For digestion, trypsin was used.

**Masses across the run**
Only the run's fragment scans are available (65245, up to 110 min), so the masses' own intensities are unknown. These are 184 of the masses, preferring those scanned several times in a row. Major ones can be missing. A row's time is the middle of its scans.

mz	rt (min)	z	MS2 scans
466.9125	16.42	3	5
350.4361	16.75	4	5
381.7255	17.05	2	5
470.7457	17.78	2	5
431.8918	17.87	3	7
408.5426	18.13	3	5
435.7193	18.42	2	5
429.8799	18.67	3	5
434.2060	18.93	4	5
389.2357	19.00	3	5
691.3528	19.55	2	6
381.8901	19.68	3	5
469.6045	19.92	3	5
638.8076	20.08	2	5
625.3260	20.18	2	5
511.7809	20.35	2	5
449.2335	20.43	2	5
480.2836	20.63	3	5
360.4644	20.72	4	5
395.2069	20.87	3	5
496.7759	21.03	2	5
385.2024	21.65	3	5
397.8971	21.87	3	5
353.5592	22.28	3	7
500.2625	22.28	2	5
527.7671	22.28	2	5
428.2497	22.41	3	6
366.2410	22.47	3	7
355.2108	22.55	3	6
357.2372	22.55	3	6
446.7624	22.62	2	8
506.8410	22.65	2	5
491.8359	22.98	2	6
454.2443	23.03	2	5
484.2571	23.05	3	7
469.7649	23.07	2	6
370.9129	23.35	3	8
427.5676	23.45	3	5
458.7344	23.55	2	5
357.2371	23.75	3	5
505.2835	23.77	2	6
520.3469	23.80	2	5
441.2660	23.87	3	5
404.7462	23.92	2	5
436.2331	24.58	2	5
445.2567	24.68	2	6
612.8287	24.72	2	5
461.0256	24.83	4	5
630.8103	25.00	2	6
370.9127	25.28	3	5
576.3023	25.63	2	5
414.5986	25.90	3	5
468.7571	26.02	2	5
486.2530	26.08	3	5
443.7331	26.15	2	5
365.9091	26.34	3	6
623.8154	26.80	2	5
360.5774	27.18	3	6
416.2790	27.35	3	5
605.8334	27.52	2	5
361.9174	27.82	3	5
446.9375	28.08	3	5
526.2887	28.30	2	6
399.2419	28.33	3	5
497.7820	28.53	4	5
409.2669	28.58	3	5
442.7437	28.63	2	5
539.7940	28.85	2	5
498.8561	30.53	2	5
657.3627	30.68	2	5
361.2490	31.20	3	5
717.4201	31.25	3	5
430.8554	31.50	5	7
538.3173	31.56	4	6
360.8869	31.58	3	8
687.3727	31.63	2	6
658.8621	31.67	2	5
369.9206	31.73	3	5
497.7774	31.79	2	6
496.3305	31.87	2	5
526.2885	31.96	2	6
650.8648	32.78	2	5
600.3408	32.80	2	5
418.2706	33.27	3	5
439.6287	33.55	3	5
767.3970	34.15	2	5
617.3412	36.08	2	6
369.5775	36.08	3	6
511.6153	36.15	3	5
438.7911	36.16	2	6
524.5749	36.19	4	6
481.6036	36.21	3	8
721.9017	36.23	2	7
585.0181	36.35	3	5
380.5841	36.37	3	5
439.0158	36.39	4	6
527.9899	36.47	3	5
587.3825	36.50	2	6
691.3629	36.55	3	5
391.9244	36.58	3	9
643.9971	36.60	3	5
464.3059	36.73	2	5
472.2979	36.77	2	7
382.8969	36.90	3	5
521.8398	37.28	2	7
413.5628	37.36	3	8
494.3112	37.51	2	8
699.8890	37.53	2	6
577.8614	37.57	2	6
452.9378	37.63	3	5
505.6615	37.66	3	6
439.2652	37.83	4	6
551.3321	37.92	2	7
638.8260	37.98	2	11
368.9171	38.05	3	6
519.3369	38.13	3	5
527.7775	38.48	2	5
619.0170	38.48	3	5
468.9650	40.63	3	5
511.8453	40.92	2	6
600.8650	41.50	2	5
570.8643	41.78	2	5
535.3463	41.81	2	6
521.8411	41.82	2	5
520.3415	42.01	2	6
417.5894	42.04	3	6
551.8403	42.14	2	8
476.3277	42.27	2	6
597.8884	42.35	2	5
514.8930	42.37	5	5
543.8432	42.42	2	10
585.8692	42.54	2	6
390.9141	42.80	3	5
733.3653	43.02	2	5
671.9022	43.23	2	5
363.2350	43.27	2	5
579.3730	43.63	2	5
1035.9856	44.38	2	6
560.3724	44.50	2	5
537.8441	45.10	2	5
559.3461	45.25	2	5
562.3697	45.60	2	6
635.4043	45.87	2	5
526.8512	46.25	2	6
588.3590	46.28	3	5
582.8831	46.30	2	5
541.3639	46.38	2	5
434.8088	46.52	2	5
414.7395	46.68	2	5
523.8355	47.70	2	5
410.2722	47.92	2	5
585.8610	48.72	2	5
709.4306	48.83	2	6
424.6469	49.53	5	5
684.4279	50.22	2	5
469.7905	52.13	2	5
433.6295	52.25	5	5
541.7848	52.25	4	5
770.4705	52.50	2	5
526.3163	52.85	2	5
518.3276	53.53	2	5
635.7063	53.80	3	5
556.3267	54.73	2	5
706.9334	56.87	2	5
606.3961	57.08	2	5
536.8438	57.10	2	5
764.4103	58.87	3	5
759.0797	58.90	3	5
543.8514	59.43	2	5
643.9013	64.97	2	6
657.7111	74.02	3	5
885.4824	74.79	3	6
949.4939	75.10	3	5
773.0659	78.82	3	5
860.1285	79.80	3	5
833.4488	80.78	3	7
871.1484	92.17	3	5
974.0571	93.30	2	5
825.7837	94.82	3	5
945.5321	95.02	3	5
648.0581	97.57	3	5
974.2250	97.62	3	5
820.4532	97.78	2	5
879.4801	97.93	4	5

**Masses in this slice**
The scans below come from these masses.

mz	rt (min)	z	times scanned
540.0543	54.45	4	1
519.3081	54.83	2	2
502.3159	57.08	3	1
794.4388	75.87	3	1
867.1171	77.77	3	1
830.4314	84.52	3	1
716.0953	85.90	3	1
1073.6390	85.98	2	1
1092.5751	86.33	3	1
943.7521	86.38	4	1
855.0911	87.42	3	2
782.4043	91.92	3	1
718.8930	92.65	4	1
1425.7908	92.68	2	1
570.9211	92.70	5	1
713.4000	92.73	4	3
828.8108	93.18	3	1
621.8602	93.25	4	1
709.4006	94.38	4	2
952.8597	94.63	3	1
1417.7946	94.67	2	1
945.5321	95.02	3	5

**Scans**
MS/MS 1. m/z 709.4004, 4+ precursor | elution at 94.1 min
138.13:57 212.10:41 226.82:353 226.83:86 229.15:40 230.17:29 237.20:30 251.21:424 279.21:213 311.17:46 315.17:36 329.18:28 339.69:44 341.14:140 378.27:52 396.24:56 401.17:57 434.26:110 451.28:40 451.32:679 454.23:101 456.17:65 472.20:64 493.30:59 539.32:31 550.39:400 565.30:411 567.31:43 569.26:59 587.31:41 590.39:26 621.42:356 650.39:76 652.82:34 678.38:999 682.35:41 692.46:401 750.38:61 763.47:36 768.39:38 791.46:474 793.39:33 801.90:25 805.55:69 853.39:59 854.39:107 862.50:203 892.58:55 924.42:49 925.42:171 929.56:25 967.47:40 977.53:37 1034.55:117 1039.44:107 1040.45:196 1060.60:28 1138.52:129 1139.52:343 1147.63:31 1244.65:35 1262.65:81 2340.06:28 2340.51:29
Assignments:
mz,ion
451.32,y1
550.39,y2
621.42,y3
692.46,y4
805.55,y5
892.58,y6
434.26,b1
565.30,b2
678.38,b3
791.46,b4
862.50,b5
977.53,b6
1034.55,b7
1147.63,b8
1262.65,b9
1244.65,b9-H2O
650.39,a3
763.47,a4
212.10,int. PN
315.17,int. LNS
341.14,int. PNE
401.17,int. DGID
454.23,int. PNEL
456.17,int. DPNE
567.31,int. PNELL
Suggested sequence: (tmtpro)-EMLIADGIDPNELLNSLAAVK(tmtpro) [0.99]

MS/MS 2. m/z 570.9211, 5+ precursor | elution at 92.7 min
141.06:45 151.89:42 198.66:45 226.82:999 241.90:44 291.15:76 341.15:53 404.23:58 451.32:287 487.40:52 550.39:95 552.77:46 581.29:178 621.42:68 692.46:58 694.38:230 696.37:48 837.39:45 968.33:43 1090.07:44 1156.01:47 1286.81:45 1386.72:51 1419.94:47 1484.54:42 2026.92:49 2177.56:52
Against scan 1, this peptide measures about 16.00 Da heavier. The peaks in common include that scan's y1, y2, y3 and y4. Shifted by that mass: that scan's b2 to 581.29, b3 to 694.38.
Assignments:
mz,ion
451.32,y1
550.39,y2
621.42,y3
692.46,y4
581.29,b2
694.38,b3
341.15,int. PNE
Suggested sequence: (tmtpro)-EM(ox)LIADGIDPNELLNSLAAVK(tmtpro) [0.90]

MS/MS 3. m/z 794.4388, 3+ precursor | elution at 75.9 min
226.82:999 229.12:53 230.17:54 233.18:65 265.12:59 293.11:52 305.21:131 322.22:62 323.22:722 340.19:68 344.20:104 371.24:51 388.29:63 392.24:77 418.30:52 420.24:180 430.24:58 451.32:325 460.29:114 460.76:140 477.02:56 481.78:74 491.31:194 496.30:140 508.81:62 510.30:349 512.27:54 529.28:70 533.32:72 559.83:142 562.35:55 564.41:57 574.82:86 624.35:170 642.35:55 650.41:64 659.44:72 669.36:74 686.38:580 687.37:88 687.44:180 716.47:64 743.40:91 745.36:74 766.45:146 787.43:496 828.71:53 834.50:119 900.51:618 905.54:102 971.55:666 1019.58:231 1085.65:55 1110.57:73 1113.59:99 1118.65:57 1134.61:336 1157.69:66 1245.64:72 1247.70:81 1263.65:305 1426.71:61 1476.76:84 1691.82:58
Assignments:
mz,ion
460.29,y4
686.38,y6
787.43,y7
900.51,y8
971.55,y9
1134.61,y10
1263.65,y11
1476.76,y14
491.31,b2
687.44,b4
834.50,b5
905.54,b6
1019.58,b8
1118.65,b9
1247.70,b10
669.36,y6-NH3
1245.64,y11-H2O
659.44,a4
229.12,int. VE
265.12,int. EY-CO
293.11,int. EY
340.19,int. PEI
344.20,int. PVF
512.27,int. PEIAT
305.21,tag ion
Suggested sequence: (tmtpro)-VSPVFAGGVEYAITPEIATR [0.99]

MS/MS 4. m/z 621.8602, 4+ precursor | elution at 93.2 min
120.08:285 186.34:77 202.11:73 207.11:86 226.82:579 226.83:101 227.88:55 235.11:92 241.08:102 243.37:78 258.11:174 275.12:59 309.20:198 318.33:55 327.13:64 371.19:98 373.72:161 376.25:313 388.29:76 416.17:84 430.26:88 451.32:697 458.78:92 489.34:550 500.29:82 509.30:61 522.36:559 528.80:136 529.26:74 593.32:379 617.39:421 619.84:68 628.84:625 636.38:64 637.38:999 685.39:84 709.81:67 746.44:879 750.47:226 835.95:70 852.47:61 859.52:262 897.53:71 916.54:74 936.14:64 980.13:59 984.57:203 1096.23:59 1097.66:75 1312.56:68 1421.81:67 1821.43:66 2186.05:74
Assignments:
mz,ion
451.32,y1
522.36,y2
637.38,y3
750.47,y4
897.53,y5
984.57,y6
1097.66,y7
376.25,b1
489.34,b2
617.39,b3
746.44,b4
859.52,b5
916.54,b6
207.11,int. SF-CO
235.11,int. SF
258.11,int. QE
371.19,int. IQE
120.08,F immonium
Suggested sequence: (tmtpro)-AIQELGTGEALISFLDAK(tmtpro) [0.99]

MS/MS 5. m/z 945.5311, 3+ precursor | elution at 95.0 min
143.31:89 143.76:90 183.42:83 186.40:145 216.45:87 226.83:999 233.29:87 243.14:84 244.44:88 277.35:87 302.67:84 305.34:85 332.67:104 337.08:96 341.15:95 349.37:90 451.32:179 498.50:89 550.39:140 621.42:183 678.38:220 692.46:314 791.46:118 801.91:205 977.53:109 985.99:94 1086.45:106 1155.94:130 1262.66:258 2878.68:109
Same neutral mass as scan 1, at another charge. Shared peaks include that scan's b3, b4, b6, b9, y1, y2, y3 and y4.
Assignments:
mz,ion
451.32,y1
550.39,y2
621.42,y3
692.46,y4
678.38,b3
791.46,b4
977.53,b6
1262.66,b9
341.15,int. PNE
Suggested sequence: (tmtpro)-EMLIADGIDPNELLNSLAAVK(tmtpro) [0.90]

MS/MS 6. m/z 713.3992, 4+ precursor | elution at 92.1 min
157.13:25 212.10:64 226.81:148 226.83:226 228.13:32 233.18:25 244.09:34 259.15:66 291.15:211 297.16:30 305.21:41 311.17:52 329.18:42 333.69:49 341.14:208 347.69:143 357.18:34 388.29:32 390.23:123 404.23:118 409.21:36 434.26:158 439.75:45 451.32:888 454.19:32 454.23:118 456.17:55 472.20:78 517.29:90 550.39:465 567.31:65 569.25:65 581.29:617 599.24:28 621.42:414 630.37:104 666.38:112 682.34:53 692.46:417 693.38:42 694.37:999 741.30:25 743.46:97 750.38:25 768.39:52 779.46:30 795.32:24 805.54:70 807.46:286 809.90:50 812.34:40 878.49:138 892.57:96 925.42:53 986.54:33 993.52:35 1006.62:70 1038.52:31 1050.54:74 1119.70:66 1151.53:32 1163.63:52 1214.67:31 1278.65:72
The same neutral mass as scan 2, at another charge. Shared peaks include that scan's b2, b3, y1, y2, y3 and y4.
Assignments:
mz,ion
451.32,y1
550.39,y2
621.42,y3
692.46,y4
805.54,y5
892.57,y6
1006.62,y7
1119.70,y8
434.26,b1
581.29,b2
694.37,b3
807.46,b4
878.49,b5
993.52,b6
1050.54,b7
1163.63,b8
1278.65,b9
517.29,b2-CH4SO
630.37,b3-CH4SO
743.46,b4-CH4SO
986.54,b7-CH4SO
666.38,a3
779.46,a4
212.10,int. PN
228.13,int. LN
244.09,int. NE
341.14,int. PNE
357.18,int. NEL
454.23,int. PNEL
456.17,int. DPNE
567.31,int. PNELL
305.21,tag ion
Suggested sequence: (tmtpro)-EM(ox)LIADGIDPNELLNSLAAVK(tmtpro) [0.99]

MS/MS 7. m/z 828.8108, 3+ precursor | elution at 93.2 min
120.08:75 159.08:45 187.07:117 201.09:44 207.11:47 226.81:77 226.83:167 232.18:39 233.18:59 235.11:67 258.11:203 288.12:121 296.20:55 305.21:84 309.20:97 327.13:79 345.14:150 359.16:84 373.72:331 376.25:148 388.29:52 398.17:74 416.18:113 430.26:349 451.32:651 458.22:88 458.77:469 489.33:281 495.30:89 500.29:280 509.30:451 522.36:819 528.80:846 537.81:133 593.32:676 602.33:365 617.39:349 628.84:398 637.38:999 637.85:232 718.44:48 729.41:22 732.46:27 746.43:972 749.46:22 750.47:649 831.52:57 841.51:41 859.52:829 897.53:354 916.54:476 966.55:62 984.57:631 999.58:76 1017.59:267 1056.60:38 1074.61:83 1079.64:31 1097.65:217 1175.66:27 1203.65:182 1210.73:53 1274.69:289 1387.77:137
Same neutral mass as scan 4, in a different charge state and at about the same time. The peaks in common include that scan's b6, y1, y2, y3, y4, y5, y6 and y7.
Assignments:
mz,ion
451.32,y1
522.36,y2
637.38,y3
750.47,y4
897.53,y5
984.57,y6
1097.65,y7
1210.73,y8
376.25,b1
489.33,b2
617.39,b3
746.43,b4
859.52,b5
916.54,b6
1017.59,b7
1074.61,b8
1203.65,b9
1274.69,b10
1387.77,b11
732.46,y4-H2O
966.55,y6-H2O
1079.64,y7-H2O
729.41,b4-NH3
841.51,b5-H2O
999.58,b7-H2O
1056.60,b8-H2O
718.44,a4
831.52,a5
1175.66,a9
159.08,int. GT
187.07,int. GE
201.09,int. EA
207.11,int. SF-CO
235.11,int. SF
258.11,int. QE
288.12,int. TGE
345.14,int. GTGE
359.16,int. TGEA
120.08,F immonium
305.21,tag ion
Suggested sequence: (tmtpro)-AIQELGTGEALISFLDAK(tmtpro) [0.99]

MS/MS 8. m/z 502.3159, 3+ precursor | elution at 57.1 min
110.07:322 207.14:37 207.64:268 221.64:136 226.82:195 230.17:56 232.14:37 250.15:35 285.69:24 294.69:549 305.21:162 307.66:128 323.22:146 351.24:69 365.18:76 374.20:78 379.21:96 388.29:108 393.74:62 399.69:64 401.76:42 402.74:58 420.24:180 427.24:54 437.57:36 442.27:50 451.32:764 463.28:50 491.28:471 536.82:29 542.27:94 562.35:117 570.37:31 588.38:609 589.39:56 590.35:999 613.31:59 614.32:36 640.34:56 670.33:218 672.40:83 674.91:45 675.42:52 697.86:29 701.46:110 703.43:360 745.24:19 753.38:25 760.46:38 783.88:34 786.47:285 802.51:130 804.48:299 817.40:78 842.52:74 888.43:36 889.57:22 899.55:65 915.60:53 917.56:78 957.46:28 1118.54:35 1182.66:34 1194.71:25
Assignments:
mz,ion
451.32,y1
588.38,y2
294.69,y2²⁺
701.46,y3
351.24,y3²⁺
802.51,y4
401.76,y4²⁺
915.60,y5
420.24,b1
491.28,b2
590.35,b3
703.43,b4
804.48,b5
917.56,b6
570.37,y2-H2O
786.47,b5-H2O
899.55,b6-H2O
463.28,a2
562.35,a3
889.57,a6
110.07,H immonium
305.21,tag ion
Suggested sequence: (tmtpro)-DAVITLHK(tmtpro) [0.99]

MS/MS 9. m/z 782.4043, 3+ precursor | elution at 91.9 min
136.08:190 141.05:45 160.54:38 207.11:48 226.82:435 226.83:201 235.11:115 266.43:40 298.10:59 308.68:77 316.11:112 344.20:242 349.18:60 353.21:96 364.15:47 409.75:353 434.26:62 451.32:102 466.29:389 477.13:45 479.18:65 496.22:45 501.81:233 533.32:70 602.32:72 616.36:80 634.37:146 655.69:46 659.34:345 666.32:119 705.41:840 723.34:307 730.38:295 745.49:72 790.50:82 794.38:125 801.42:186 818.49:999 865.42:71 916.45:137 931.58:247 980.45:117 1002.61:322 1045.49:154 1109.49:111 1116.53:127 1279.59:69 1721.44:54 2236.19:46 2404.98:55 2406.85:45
Assignments:
mz,ion
349.18,y3
496.22,y4
666.32,y6
723.34,y7
794.38,y8
865.42,y9
980.45,y10
1109.49,y11
434.26,b1
533.32,b2
634.37,b3
705.41,b4
818.49,b5
931.58,b6
1002.61,b7
602.32,y6-CH4SO
659.34,y7-CH4SO
730.38,y8-CH4SO
801.42,y9-CH4SO
916.45,y10-CH4SO
1045.49,y11-CH4SO
1116.53,y12-CH4SO
1279.59,y13-CH4SO
616.36,b3-H2O
790.50,a5
207.11,int. AY-CO
235.11,int. AY
298.10,int. AED-H2O
316.11,int. AED
364.15,int. YAE
479.18,int. YAED
136.08,Y immonium
Suggested sequence: (tmtpro)-EVTALLAYAEDAAGGLM(ox)SSR [0.99]

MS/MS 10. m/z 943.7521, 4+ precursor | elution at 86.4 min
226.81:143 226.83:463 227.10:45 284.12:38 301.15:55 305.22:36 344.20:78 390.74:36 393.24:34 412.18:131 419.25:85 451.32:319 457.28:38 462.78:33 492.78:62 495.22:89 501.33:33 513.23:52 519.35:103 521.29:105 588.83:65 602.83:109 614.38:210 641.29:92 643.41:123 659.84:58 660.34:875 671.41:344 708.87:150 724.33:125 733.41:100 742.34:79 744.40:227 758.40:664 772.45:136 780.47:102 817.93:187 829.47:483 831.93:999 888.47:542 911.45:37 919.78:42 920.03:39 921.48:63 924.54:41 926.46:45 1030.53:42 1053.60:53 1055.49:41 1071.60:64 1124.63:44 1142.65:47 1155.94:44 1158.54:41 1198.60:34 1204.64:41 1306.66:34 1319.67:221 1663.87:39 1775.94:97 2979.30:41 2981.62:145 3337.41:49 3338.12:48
Assignments:
mz,ion
451.32,y1
614.38,y2
671.41,y3
772.45,y4
829.47,y5
1071.60,y7
1142.65,y8
643.41,b4
780.47,b5
390.74,b5²⁺
419.25,b6²⁺
492.78,b7²⁺
521.29,b8²⁺
1204.64,b9
602.83,b9²⁺
1319.67,b10
660.34,b10²⁺
708.87,b11²⁺
758.40,b12²⁺
831.93,b13²⁺
1775.94,b14
888.47,b14²⁺
924.54,y6-H2O
462.78,y6-H2O²⁺
1053.60,y7-H2O
1124.63,y8-H2O
227.10,int. PE
284.12,int. PEG
344.20,int. PVF
412.18,int. PEGQ
457.28,int. PVFI
513.23,int. PEGQT
641.29,int. PEGQTQ
305.22,tag ion
Suggested sequence: (tmtpro)-PAGLHGFGYDPVFIPEGQTQTLAELGTGYK(tmtpro) [0.99]

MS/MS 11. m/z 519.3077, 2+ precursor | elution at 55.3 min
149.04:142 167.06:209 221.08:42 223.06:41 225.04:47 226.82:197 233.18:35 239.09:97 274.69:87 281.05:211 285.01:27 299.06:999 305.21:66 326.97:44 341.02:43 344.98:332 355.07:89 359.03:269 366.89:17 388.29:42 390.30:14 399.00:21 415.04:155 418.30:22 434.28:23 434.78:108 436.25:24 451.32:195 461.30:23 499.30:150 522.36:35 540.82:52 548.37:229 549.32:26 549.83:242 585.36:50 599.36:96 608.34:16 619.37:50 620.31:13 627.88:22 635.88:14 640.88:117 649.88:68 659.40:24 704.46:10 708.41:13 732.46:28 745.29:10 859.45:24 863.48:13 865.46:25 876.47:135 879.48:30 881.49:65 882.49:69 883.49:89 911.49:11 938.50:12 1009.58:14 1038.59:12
Assignments:
mz,ion
620.31,y6
418.30,b1
619.37,b4
732.46,b5
863.48,b6
390.30,a1
704.46,a5
305.21,tag ion
Suggested sequence: (tmtpro)-LSGGLMR [0.55]

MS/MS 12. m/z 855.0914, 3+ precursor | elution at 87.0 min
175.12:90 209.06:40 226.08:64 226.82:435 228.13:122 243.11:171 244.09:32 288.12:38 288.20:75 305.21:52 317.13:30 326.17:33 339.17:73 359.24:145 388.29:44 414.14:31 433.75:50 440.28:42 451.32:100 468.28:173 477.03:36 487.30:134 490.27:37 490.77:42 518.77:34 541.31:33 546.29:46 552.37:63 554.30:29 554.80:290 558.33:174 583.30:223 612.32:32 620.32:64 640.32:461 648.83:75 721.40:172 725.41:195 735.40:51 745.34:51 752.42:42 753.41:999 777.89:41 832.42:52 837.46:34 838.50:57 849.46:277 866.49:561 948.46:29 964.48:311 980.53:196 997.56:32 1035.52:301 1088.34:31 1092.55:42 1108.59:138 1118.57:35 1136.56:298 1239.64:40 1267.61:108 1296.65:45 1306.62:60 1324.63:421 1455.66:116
Assignments:
mz,ion
175.12,y1
288.20,y2
359.24,y3
487.30,y4
558.33,y5
721.40,y6
849.46,y7
964.48,y8
1035.52,y9
1136.56,y10
1267.61,y11
1324.63,y12
1455.66,y13
468.28,b1
583.30,b2
640.32,b3
753.41,b4
866.49,b5
980.53,b6
1108.59,b7
1239.64,b8
1296.65,b9
541.31,y5-NH3
832.42,y7-NH3
1306.62,y12-H2O
735.40,b4-H2O
440.28,a1
725.41,a4
838.50,a5
228.13,int. LN
243.11,int. NQ
244.09,int. DQ
288.12,int. TAD
317.13,int. QMG
305.21,tag ion
Suggested sequence: (tmtpro)-YN(deam)GILNQMGMTADQYAQALR [0.99]

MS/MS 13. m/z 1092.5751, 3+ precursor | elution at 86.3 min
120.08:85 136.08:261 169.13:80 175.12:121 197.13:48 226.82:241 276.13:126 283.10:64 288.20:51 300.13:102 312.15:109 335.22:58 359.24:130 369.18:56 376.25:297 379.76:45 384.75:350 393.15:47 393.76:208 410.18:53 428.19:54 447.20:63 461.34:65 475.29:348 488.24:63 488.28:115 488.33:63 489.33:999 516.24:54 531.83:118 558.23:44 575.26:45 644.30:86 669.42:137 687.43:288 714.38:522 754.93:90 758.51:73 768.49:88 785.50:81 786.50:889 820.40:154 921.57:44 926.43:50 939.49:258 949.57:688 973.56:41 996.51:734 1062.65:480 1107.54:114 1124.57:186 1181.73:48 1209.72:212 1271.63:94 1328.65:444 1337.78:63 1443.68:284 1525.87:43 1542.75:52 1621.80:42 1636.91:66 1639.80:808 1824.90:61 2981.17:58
Assignments:
mz,ion
175.12,y1
288.20,y2
359.24,y3
488.28,y4
714.38,y6
939.49,y8
996.51,y9
1124.57,y10
1271.63,y11
1328.65,y12
1443.68,y13
1542.75,y14
1639.80,y15
820.40,y15²⁺
376.25,b1
489.33,b2
687.43,b4
786.50,b5
949.57,b6
1062.65,b7
1209.72,b8
1337.78,b9
1636.91,b12
1621.80,y15-H2O
669.42,b4-H2O
768.49,b5-H2O
461.34,a2
758.51,a5
921.57,a6
1181.73,a8
169.13,int. PV-CO
197.13,int. PV
276.13,int. FQ
300.13,int. QNG
312.15,int. PVD
369.18,int. PVDG
428.19,int. QNGQ
447.20,int. FQNG
516.24,int. PVDGF
644.30,int. PVDGFQ
120.08,F immonium
136.08,Y immonium
Suggested sequence: (tmtpro)-AIPTVYLFQNGQPVDGFQGPQPEEAIR [0.99]

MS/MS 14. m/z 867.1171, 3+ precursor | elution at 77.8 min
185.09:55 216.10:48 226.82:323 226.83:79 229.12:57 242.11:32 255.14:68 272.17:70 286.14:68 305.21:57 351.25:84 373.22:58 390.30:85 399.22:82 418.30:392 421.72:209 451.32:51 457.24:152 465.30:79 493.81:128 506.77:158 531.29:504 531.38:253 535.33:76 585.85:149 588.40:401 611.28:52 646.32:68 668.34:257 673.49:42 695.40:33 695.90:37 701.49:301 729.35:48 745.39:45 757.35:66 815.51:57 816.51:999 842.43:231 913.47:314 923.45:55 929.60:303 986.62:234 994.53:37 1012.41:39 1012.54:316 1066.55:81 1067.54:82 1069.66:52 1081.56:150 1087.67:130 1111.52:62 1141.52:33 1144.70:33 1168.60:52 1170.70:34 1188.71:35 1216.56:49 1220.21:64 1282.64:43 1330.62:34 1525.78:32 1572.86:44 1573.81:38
Assignments:
mz,ion
418.30,b1
531.38,b2
588.40,b3
701.49,b4
816.51,b5
929.60,b6
986.62,b7
1087.67,b8
1188.71,b9
1069.66,b8-H2O
1170.70,b9-H2O
390.30,a1
673.49,a4
286.14,int. GID
399.22,int. IGID
305.21,tag ion
Suggested sequence: (tmtpro)-IIGIDLGTTNSC(cam)VAIM(ox)DGTTAR [0.90]

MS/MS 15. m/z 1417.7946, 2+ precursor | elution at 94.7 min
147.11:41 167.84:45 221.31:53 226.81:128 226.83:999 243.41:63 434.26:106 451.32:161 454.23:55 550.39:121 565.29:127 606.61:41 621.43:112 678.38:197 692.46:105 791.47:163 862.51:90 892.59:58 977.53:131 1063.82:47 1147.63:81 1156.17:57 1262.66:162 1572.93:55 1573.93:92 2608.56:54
Same neutral mass as scan 1, at another charge. The peaks in common include that scan's b5, b6, b8, b9, y1, y2, y3 and y4.
Assignments:
mz,ion
451.32,y1
550.39,y2
621.43,y3
692.46,y4
1572.93,y12
434.26,b1
565.29,b2
678.38,b3
791.47,b4
862.51,b5
977.53,b6
1147.63,b8
1262.66,b9
454.23,int. PNEL
1573.93,y12 M+1
Suggested sequence: (tmtpro)-EMLIADGIDPNELLNSLAAVK(tmtpro) [0.99]

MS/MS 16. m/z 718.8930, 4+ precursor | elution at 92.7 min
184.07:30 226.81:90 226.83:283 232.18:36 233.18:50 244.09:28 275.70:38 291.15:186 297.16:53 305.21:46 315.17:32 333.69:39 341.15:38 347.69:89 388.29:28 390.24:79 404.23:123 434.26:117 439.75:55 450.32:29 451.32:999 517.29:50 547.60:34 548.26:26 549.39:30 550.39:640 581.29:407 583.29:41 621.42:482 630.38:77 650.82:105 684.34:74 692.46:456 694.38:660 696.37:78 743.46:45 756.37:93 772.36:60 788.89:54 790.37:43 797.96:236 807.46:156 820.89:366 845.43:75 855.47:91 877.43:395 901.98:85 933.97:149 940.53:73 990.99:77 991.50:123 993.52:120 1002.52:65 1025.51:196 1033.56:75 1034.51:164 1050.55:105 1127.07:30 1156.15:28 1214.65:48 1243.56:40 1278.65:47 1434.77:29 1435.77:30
Assignments: -
Suggested sequence: unassigned

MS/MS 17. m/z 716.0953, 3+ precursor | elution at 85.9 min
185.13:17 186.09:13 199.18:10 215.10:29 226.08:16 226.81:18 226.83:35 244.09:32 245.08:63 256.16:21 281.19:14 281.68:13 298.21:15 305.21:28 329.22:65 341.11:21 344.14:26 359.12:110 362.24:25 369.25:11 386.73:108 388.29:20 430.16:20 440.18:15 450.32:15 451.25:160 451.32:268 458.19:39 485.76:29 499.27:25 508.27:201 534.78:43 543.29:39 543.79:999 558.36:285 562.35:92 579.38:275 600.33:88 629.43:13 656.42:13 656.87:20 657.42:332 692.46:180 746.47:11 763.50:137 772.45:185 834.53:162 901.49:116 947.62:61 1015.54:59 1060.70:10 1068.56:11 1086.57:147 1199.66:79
Assignments:
mz,ion
451.32,y1
579.38,y2
692.46,y3
763.50,y4
834.53,y5
947.62,y6
1060.70,y7
362.24,b1
558.36,b3
657.42,b4
772.45,b5
901.49,b6
1015.54,b7
1086.57,b8
1199.66,b9
562.35,y2-NH3
281.68,y2-NH3²⁺
746.47,y4-NH3
1068.56,b8-H2O
629.43,a4
185.13,int. AL
186.09,int. NA
215.10,int. VD
226.08,int. EN-H2O
244.09,int. EN
245.08,int. DE
256.16,int. IAA
298.21,int. ALI
341.11,int. DEN-H2O
344.14,int. VDE
359.12,int. DEN
369.25,int. ALIA
430.16,int. DENA
458.19,int. VDEN
305.21,tag ion
Suggested sequence: (tmtpro)-GPVVDENALIAALQK(tmtpro) [0.99]

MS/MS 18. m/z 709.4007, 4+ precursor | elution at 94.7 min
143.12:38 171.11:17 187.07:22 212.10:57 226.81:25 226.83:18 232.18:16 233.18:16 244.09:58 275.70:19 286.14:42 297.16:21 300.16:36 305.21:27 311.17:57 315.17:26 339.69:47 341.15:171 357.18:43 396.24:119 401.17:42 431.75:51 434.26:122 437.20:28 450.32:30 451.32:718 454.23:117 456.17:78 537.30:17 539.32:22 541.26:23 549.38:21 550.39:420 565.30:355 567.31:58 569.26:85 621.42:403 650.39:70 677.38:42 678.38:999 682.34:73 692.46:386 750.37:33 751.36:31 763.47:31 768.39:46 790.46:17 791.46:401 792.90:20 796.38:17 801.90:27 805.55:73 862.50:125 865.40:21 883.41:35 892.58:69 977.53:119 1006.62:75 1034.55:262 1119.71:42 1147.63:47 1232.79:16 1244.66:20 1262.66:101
Same neutral mass as scan 15, in a different charge state and at about the same time. Shared peaks include that scan's b5, b6, b8, b9, y1, y2, y3 and y4.
Assignments:
mz,ion
451.32,y1
550.39,y2
275.70,y2²⁺
621.42,y3
692.46,y4
805.55,y5
892.58,y6
1006.62,y7
1119.71,y8
1232.79,y9
434.26,b1
565.30,b2
678.38,b3
791.46,b4
862.50,b5
977.53,b6
1034.55,b7
1147.63,b8
1262.66,b9
1244.66,b9-H2O
537.30,a2
650.39,a3
763.47,a4
143.12,int. GI-CO
171.11,int. GI
187.07,int. AD
212.10,int. PN
244.09,int. NE
286.14,int. DGI
297.16,int. LNS-H2O
300.16,int. IAD
315.17,int. LNS
341.15,int. PNE
357.18,int. NEL
401.17,int. DGID
454.23,int. PNEL
456.17,int. DPNE
567.31,int. PNELL
305.21,tag ion
Suggested sequence: (tmtpro)-EMLIADGIDPNELLNSLAAVK(tmtpro) [0.99]

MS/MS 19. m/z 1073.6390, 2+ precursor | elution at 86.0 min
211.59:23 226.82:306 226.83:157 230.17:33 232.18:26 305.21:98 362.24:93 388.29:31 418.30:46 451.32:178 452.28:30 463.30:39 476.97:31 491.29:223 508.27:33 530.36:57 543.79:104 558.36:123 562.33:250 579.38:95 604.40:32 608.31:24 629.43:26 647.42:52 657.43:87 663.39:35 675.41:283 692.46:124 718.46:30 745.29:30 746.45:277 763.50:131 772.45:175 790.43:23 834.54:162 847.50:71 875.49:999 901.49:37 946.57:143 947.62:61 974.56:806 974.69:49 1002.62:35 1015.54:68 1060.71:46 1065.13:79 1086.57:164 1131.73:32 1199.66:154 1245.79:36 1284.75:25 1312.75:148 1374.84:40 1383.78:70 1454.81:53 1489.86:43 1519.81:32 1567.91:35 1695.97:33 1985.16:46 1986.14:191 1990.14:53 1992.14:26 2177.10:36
Same neutral mass as scan 17, in a different charge state and at about the same time. Recurring here: scan 17's b9, y1, y2, y3, y4, y5, y6 and y7.
Assignments:
mz,ion
451.32,y1
579.38,y2
692.46,y3
763.50,y4
834.54,y5
947.62,y6
1060.71,y7
1131.73,y8
1245.79,y9
1374.84,y10
1489.86,y11
362.24,b1
558.36,b3
657.43,b4
772.45,b5
901.49,b6
1015.54,b7
1086.57,b8
1199.66,b9
1312.75,b10
1383.78,b11
1454.81,b12
1567.91,b13
1695.97,b14
530.36,a3
629.43,a4
1284.75,a10
1065.13,parent-NH3²⁺
305.21,tag ion
Suggested sequence: (tmtpro)-GPVVDENALIAALQK(tmtpro) [0.99]

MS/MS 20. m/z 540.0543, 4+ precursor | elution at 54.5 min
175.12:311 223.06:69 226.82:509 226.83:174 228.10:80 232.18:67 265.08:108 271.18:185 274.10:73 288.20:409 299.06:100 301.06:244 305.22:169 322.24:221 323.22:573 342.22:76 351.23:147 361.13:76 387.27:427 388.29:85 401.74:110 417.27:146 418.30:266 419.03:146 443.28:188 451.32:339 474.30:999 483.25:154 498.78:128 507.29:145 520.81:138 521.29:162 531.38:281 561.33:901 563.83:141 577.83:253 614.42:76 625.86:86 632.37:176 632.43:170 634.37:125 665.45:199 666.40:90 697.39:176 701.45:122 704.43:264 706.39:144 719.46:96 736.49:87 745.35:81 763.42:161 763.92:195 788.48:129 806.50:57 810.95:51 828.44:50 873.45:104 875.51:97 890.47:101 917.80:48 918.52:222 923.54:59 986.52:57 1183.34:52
Assignments:
mz,ion
175.12,y1
288.20,y2
387.27,y3
474.30,y4
561.33,y5
632.37,y6
890.47,y9
521.29,b7²⁺
577.83,b8²⁺
634.37,b9²⁺
706.39,b11²⁺
763.42,b12²⁺
271.18,y2-NH3
986.52,y10-NH3
625.86,b9-NH3²⁺
697.39,b11-H2O²⁺
305.22,tag ion
763.92,b12²⁺ M+1
Suggested sequence: (tmtpro)-NPSISTHLLGSNASSVIR [0.99]

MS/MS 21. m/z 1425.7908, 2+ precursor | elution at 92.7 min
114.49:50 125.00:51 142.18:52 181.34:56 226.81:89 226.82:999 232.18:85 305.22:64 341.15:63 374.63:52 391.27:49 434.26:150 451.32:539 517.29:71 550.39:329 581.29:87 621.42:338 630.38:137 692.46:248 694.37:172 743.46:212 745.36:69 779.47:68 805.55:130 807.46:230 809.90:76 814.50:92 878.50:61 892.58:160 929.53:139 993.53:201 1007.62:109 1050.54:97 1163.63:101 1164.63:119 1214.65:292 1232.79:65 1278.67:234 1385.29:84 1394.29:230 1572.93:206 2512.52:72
Same neutral mass as scan 6, in a different charge state. Shared peaks include that scan's b8, b9, y1, y2, y3, y4, y5 and y6.
Assignments:
mz,ion
451.32,y1
550.39,y2
621.42,y3
692.46,y4
805.55,y5
892.58,y6
1232.79,y9
1572.93,y12
929.53,y15²⁺
434.26,b1
581.29,b2
694.37,b3
807.46,b4
878.50,b5
993.53,b6
1050.54,b7
1163.63,b8
1278.67,b9
517.29,b2-CH4SO
630.38,b3-CH4SO
743.46,b4-CH4SO
814.50,b5-CH4SO
1214.65,b9-CH4SO
779.47,a4
341.15,int. PNE
305.22,tag ion
1164.63,b8 M+1
Suggested sequence: (tmtpro)-EM(ox)LIADGIDPNELLNSLAAVK(tmtpro) [0.99]

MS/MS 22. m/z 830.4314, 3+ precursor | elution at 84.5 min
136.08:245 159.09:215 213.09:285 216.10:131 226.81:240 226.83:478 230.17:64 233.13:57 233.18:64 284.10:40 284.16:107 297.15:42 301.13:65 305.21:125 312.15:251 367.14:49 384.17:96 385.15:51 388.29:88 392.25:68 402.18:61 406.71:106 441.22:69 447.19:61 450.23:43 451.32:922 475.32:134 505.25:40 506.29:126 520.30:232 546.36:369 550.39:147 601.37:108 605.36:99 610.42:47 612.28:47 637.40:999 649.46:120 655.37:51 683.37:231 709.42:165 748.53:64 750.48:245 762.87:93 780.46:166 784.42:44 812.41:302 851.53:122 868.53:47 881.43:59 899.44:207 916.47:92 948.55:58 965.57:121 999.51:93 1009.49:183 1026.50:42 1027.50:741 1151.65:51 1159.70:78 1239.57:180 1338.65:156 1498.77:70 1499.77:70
Assignments:
mz,ion
451.32,y1
637.40,y2
750.48,y3
851.53,y4
965.57,y5
1151.65,y6
392.25,b1
520.30,b2
683.37,b3
812.41,b4
899.44,b5
1027.50,b6
1239.57,b8
1338.65,b9
948.55,y5-NH3
881.43,b5-H2O
1009.49,b6-H2O
655.37,a3
784.42,a4
999.51,a6
213.09,int. PD
216.10,int. SQ
301.13,int. WN
312.15,int. PDV
384.17,int. WNT-H2O
402.18,int. WNT
612.28,int. PDVWN
136.08,Y immonium
159.09,W immonium
305.21,tag ion
Suggested sequence: (tmtpro)-SQYESQPDVWNTLWK(tmtpro) [0.90]

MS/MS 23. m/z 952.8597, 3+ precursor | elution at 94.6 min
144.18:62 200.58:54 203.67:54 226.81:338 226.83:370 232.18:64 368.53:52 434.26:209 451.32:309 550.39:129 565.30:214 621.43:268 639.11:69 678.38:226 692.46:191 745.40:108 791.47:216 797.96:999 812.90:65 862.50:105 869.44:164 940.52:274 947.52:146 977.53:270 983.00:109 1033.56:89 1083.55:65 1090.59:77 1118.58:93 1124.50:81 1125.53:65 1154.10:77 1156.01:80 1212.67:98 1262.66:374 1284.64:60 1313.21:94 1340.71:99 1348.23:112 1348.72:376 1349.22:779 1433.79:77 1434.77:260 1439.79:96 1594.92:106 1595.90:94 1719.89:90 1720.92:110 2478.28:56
Relative to scan 15, the neutral mass is about 21.98 Da heavier. Recurring here: scan 15's b4, b5, b6, b9, y1, y2, y3 and y4.
Assignments:
mz,ion
451.32,y1
550.39,y2
621.43,y3
692.46,y4
797.96,y12²⁺
940.52,y15²⁺
1033.56,y17²⁺
434.26,b1
565.30,b2
678.38,b3
791.47,b4
862.50,b5
977.53,b6
1262.66,b9
Suggested sequence: (tmtpro)-EMLIADGIDPNELLNSLAAVK(tmtpro) with a sodium ion in place of a proton (+21.982 Da); the site is not settled [0.90]

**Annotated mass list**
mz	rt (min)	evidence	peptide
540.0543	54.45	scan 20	(tmtpro)-NPSISTHLLGSNASSVIR
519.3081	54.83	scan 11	(tmtpro)-LSGGLMR (uncertain)
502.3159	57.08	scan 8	(tmtpro)-DAVITLHK(tmtpro)
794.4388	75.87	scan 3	(tmtpro)-VSPVFAGGVEYAITPEIATR
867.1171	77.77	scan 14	(tmtpro)-IIGIDLGTTNSC(cam)VAIM(ox)DGTTAR
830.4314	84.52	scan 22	(tmtpro)-SQYESQPDVWNTLWK(tmtpro)
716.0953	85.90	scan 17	(tmtpro)-GPVVDENALIAALQK(tmtpro)
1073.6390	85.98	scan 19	(tmtpro)-GPVVDENALIAALQK(tmtpro)
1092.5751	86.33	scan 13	(tmtpro)-AIPTVYLFQNGQPVDGFQGPQPEEAIR
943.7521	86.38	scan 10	(tmtpro)-PAGLHGFGYDPVFIPEGQTQTLAELGTGYK(tmtpro)
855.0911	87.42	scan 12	(tmtpro)-YN(deam)GILNQMGMTADQYAQALR
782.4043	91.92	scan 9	(tmtpro)-EVTALLAYAEDAAGGLM(ox)SSR
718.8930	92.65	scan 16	unlabelled
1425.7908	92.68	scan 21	(tmtpro)-EM(ox)LIADGIDPNELLNSLAAVK(tmtpro)
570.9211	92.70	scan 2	(tmtpro)-EM(ox)LIADGIDPNELLNSLAAVK(tmtpro)
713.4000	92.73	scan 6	(tmtpro)-EM(ox)LIADGIDPNELLNSLAAVK(tmtpro)
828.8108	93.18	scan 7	(tmtpro)-AIQELGTGEALISFLDAK(tmtpro)
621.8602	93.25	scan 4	(tmtpro)-AIQELGTGEALISFLDAK(tmtpro)
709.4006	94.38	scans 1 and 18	(tmtpro)-EMLIADGIDPNELLNSLAAVK(tmtpro)
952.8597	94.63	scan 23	(tmtpro)-EMLIADGIDPNELLNSLAAVK(tmtpro) and a sodium ion in place of a proton (+21.982 Da), position not fixed by the fragments
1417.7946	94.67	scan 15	(tmtpro)-EMLIADGIDPNELLNSLAAVK(tmtpro)
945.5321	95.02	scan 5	(tmtpro)-EMLIADGIDPNELLNSLAAVK(tmtpro)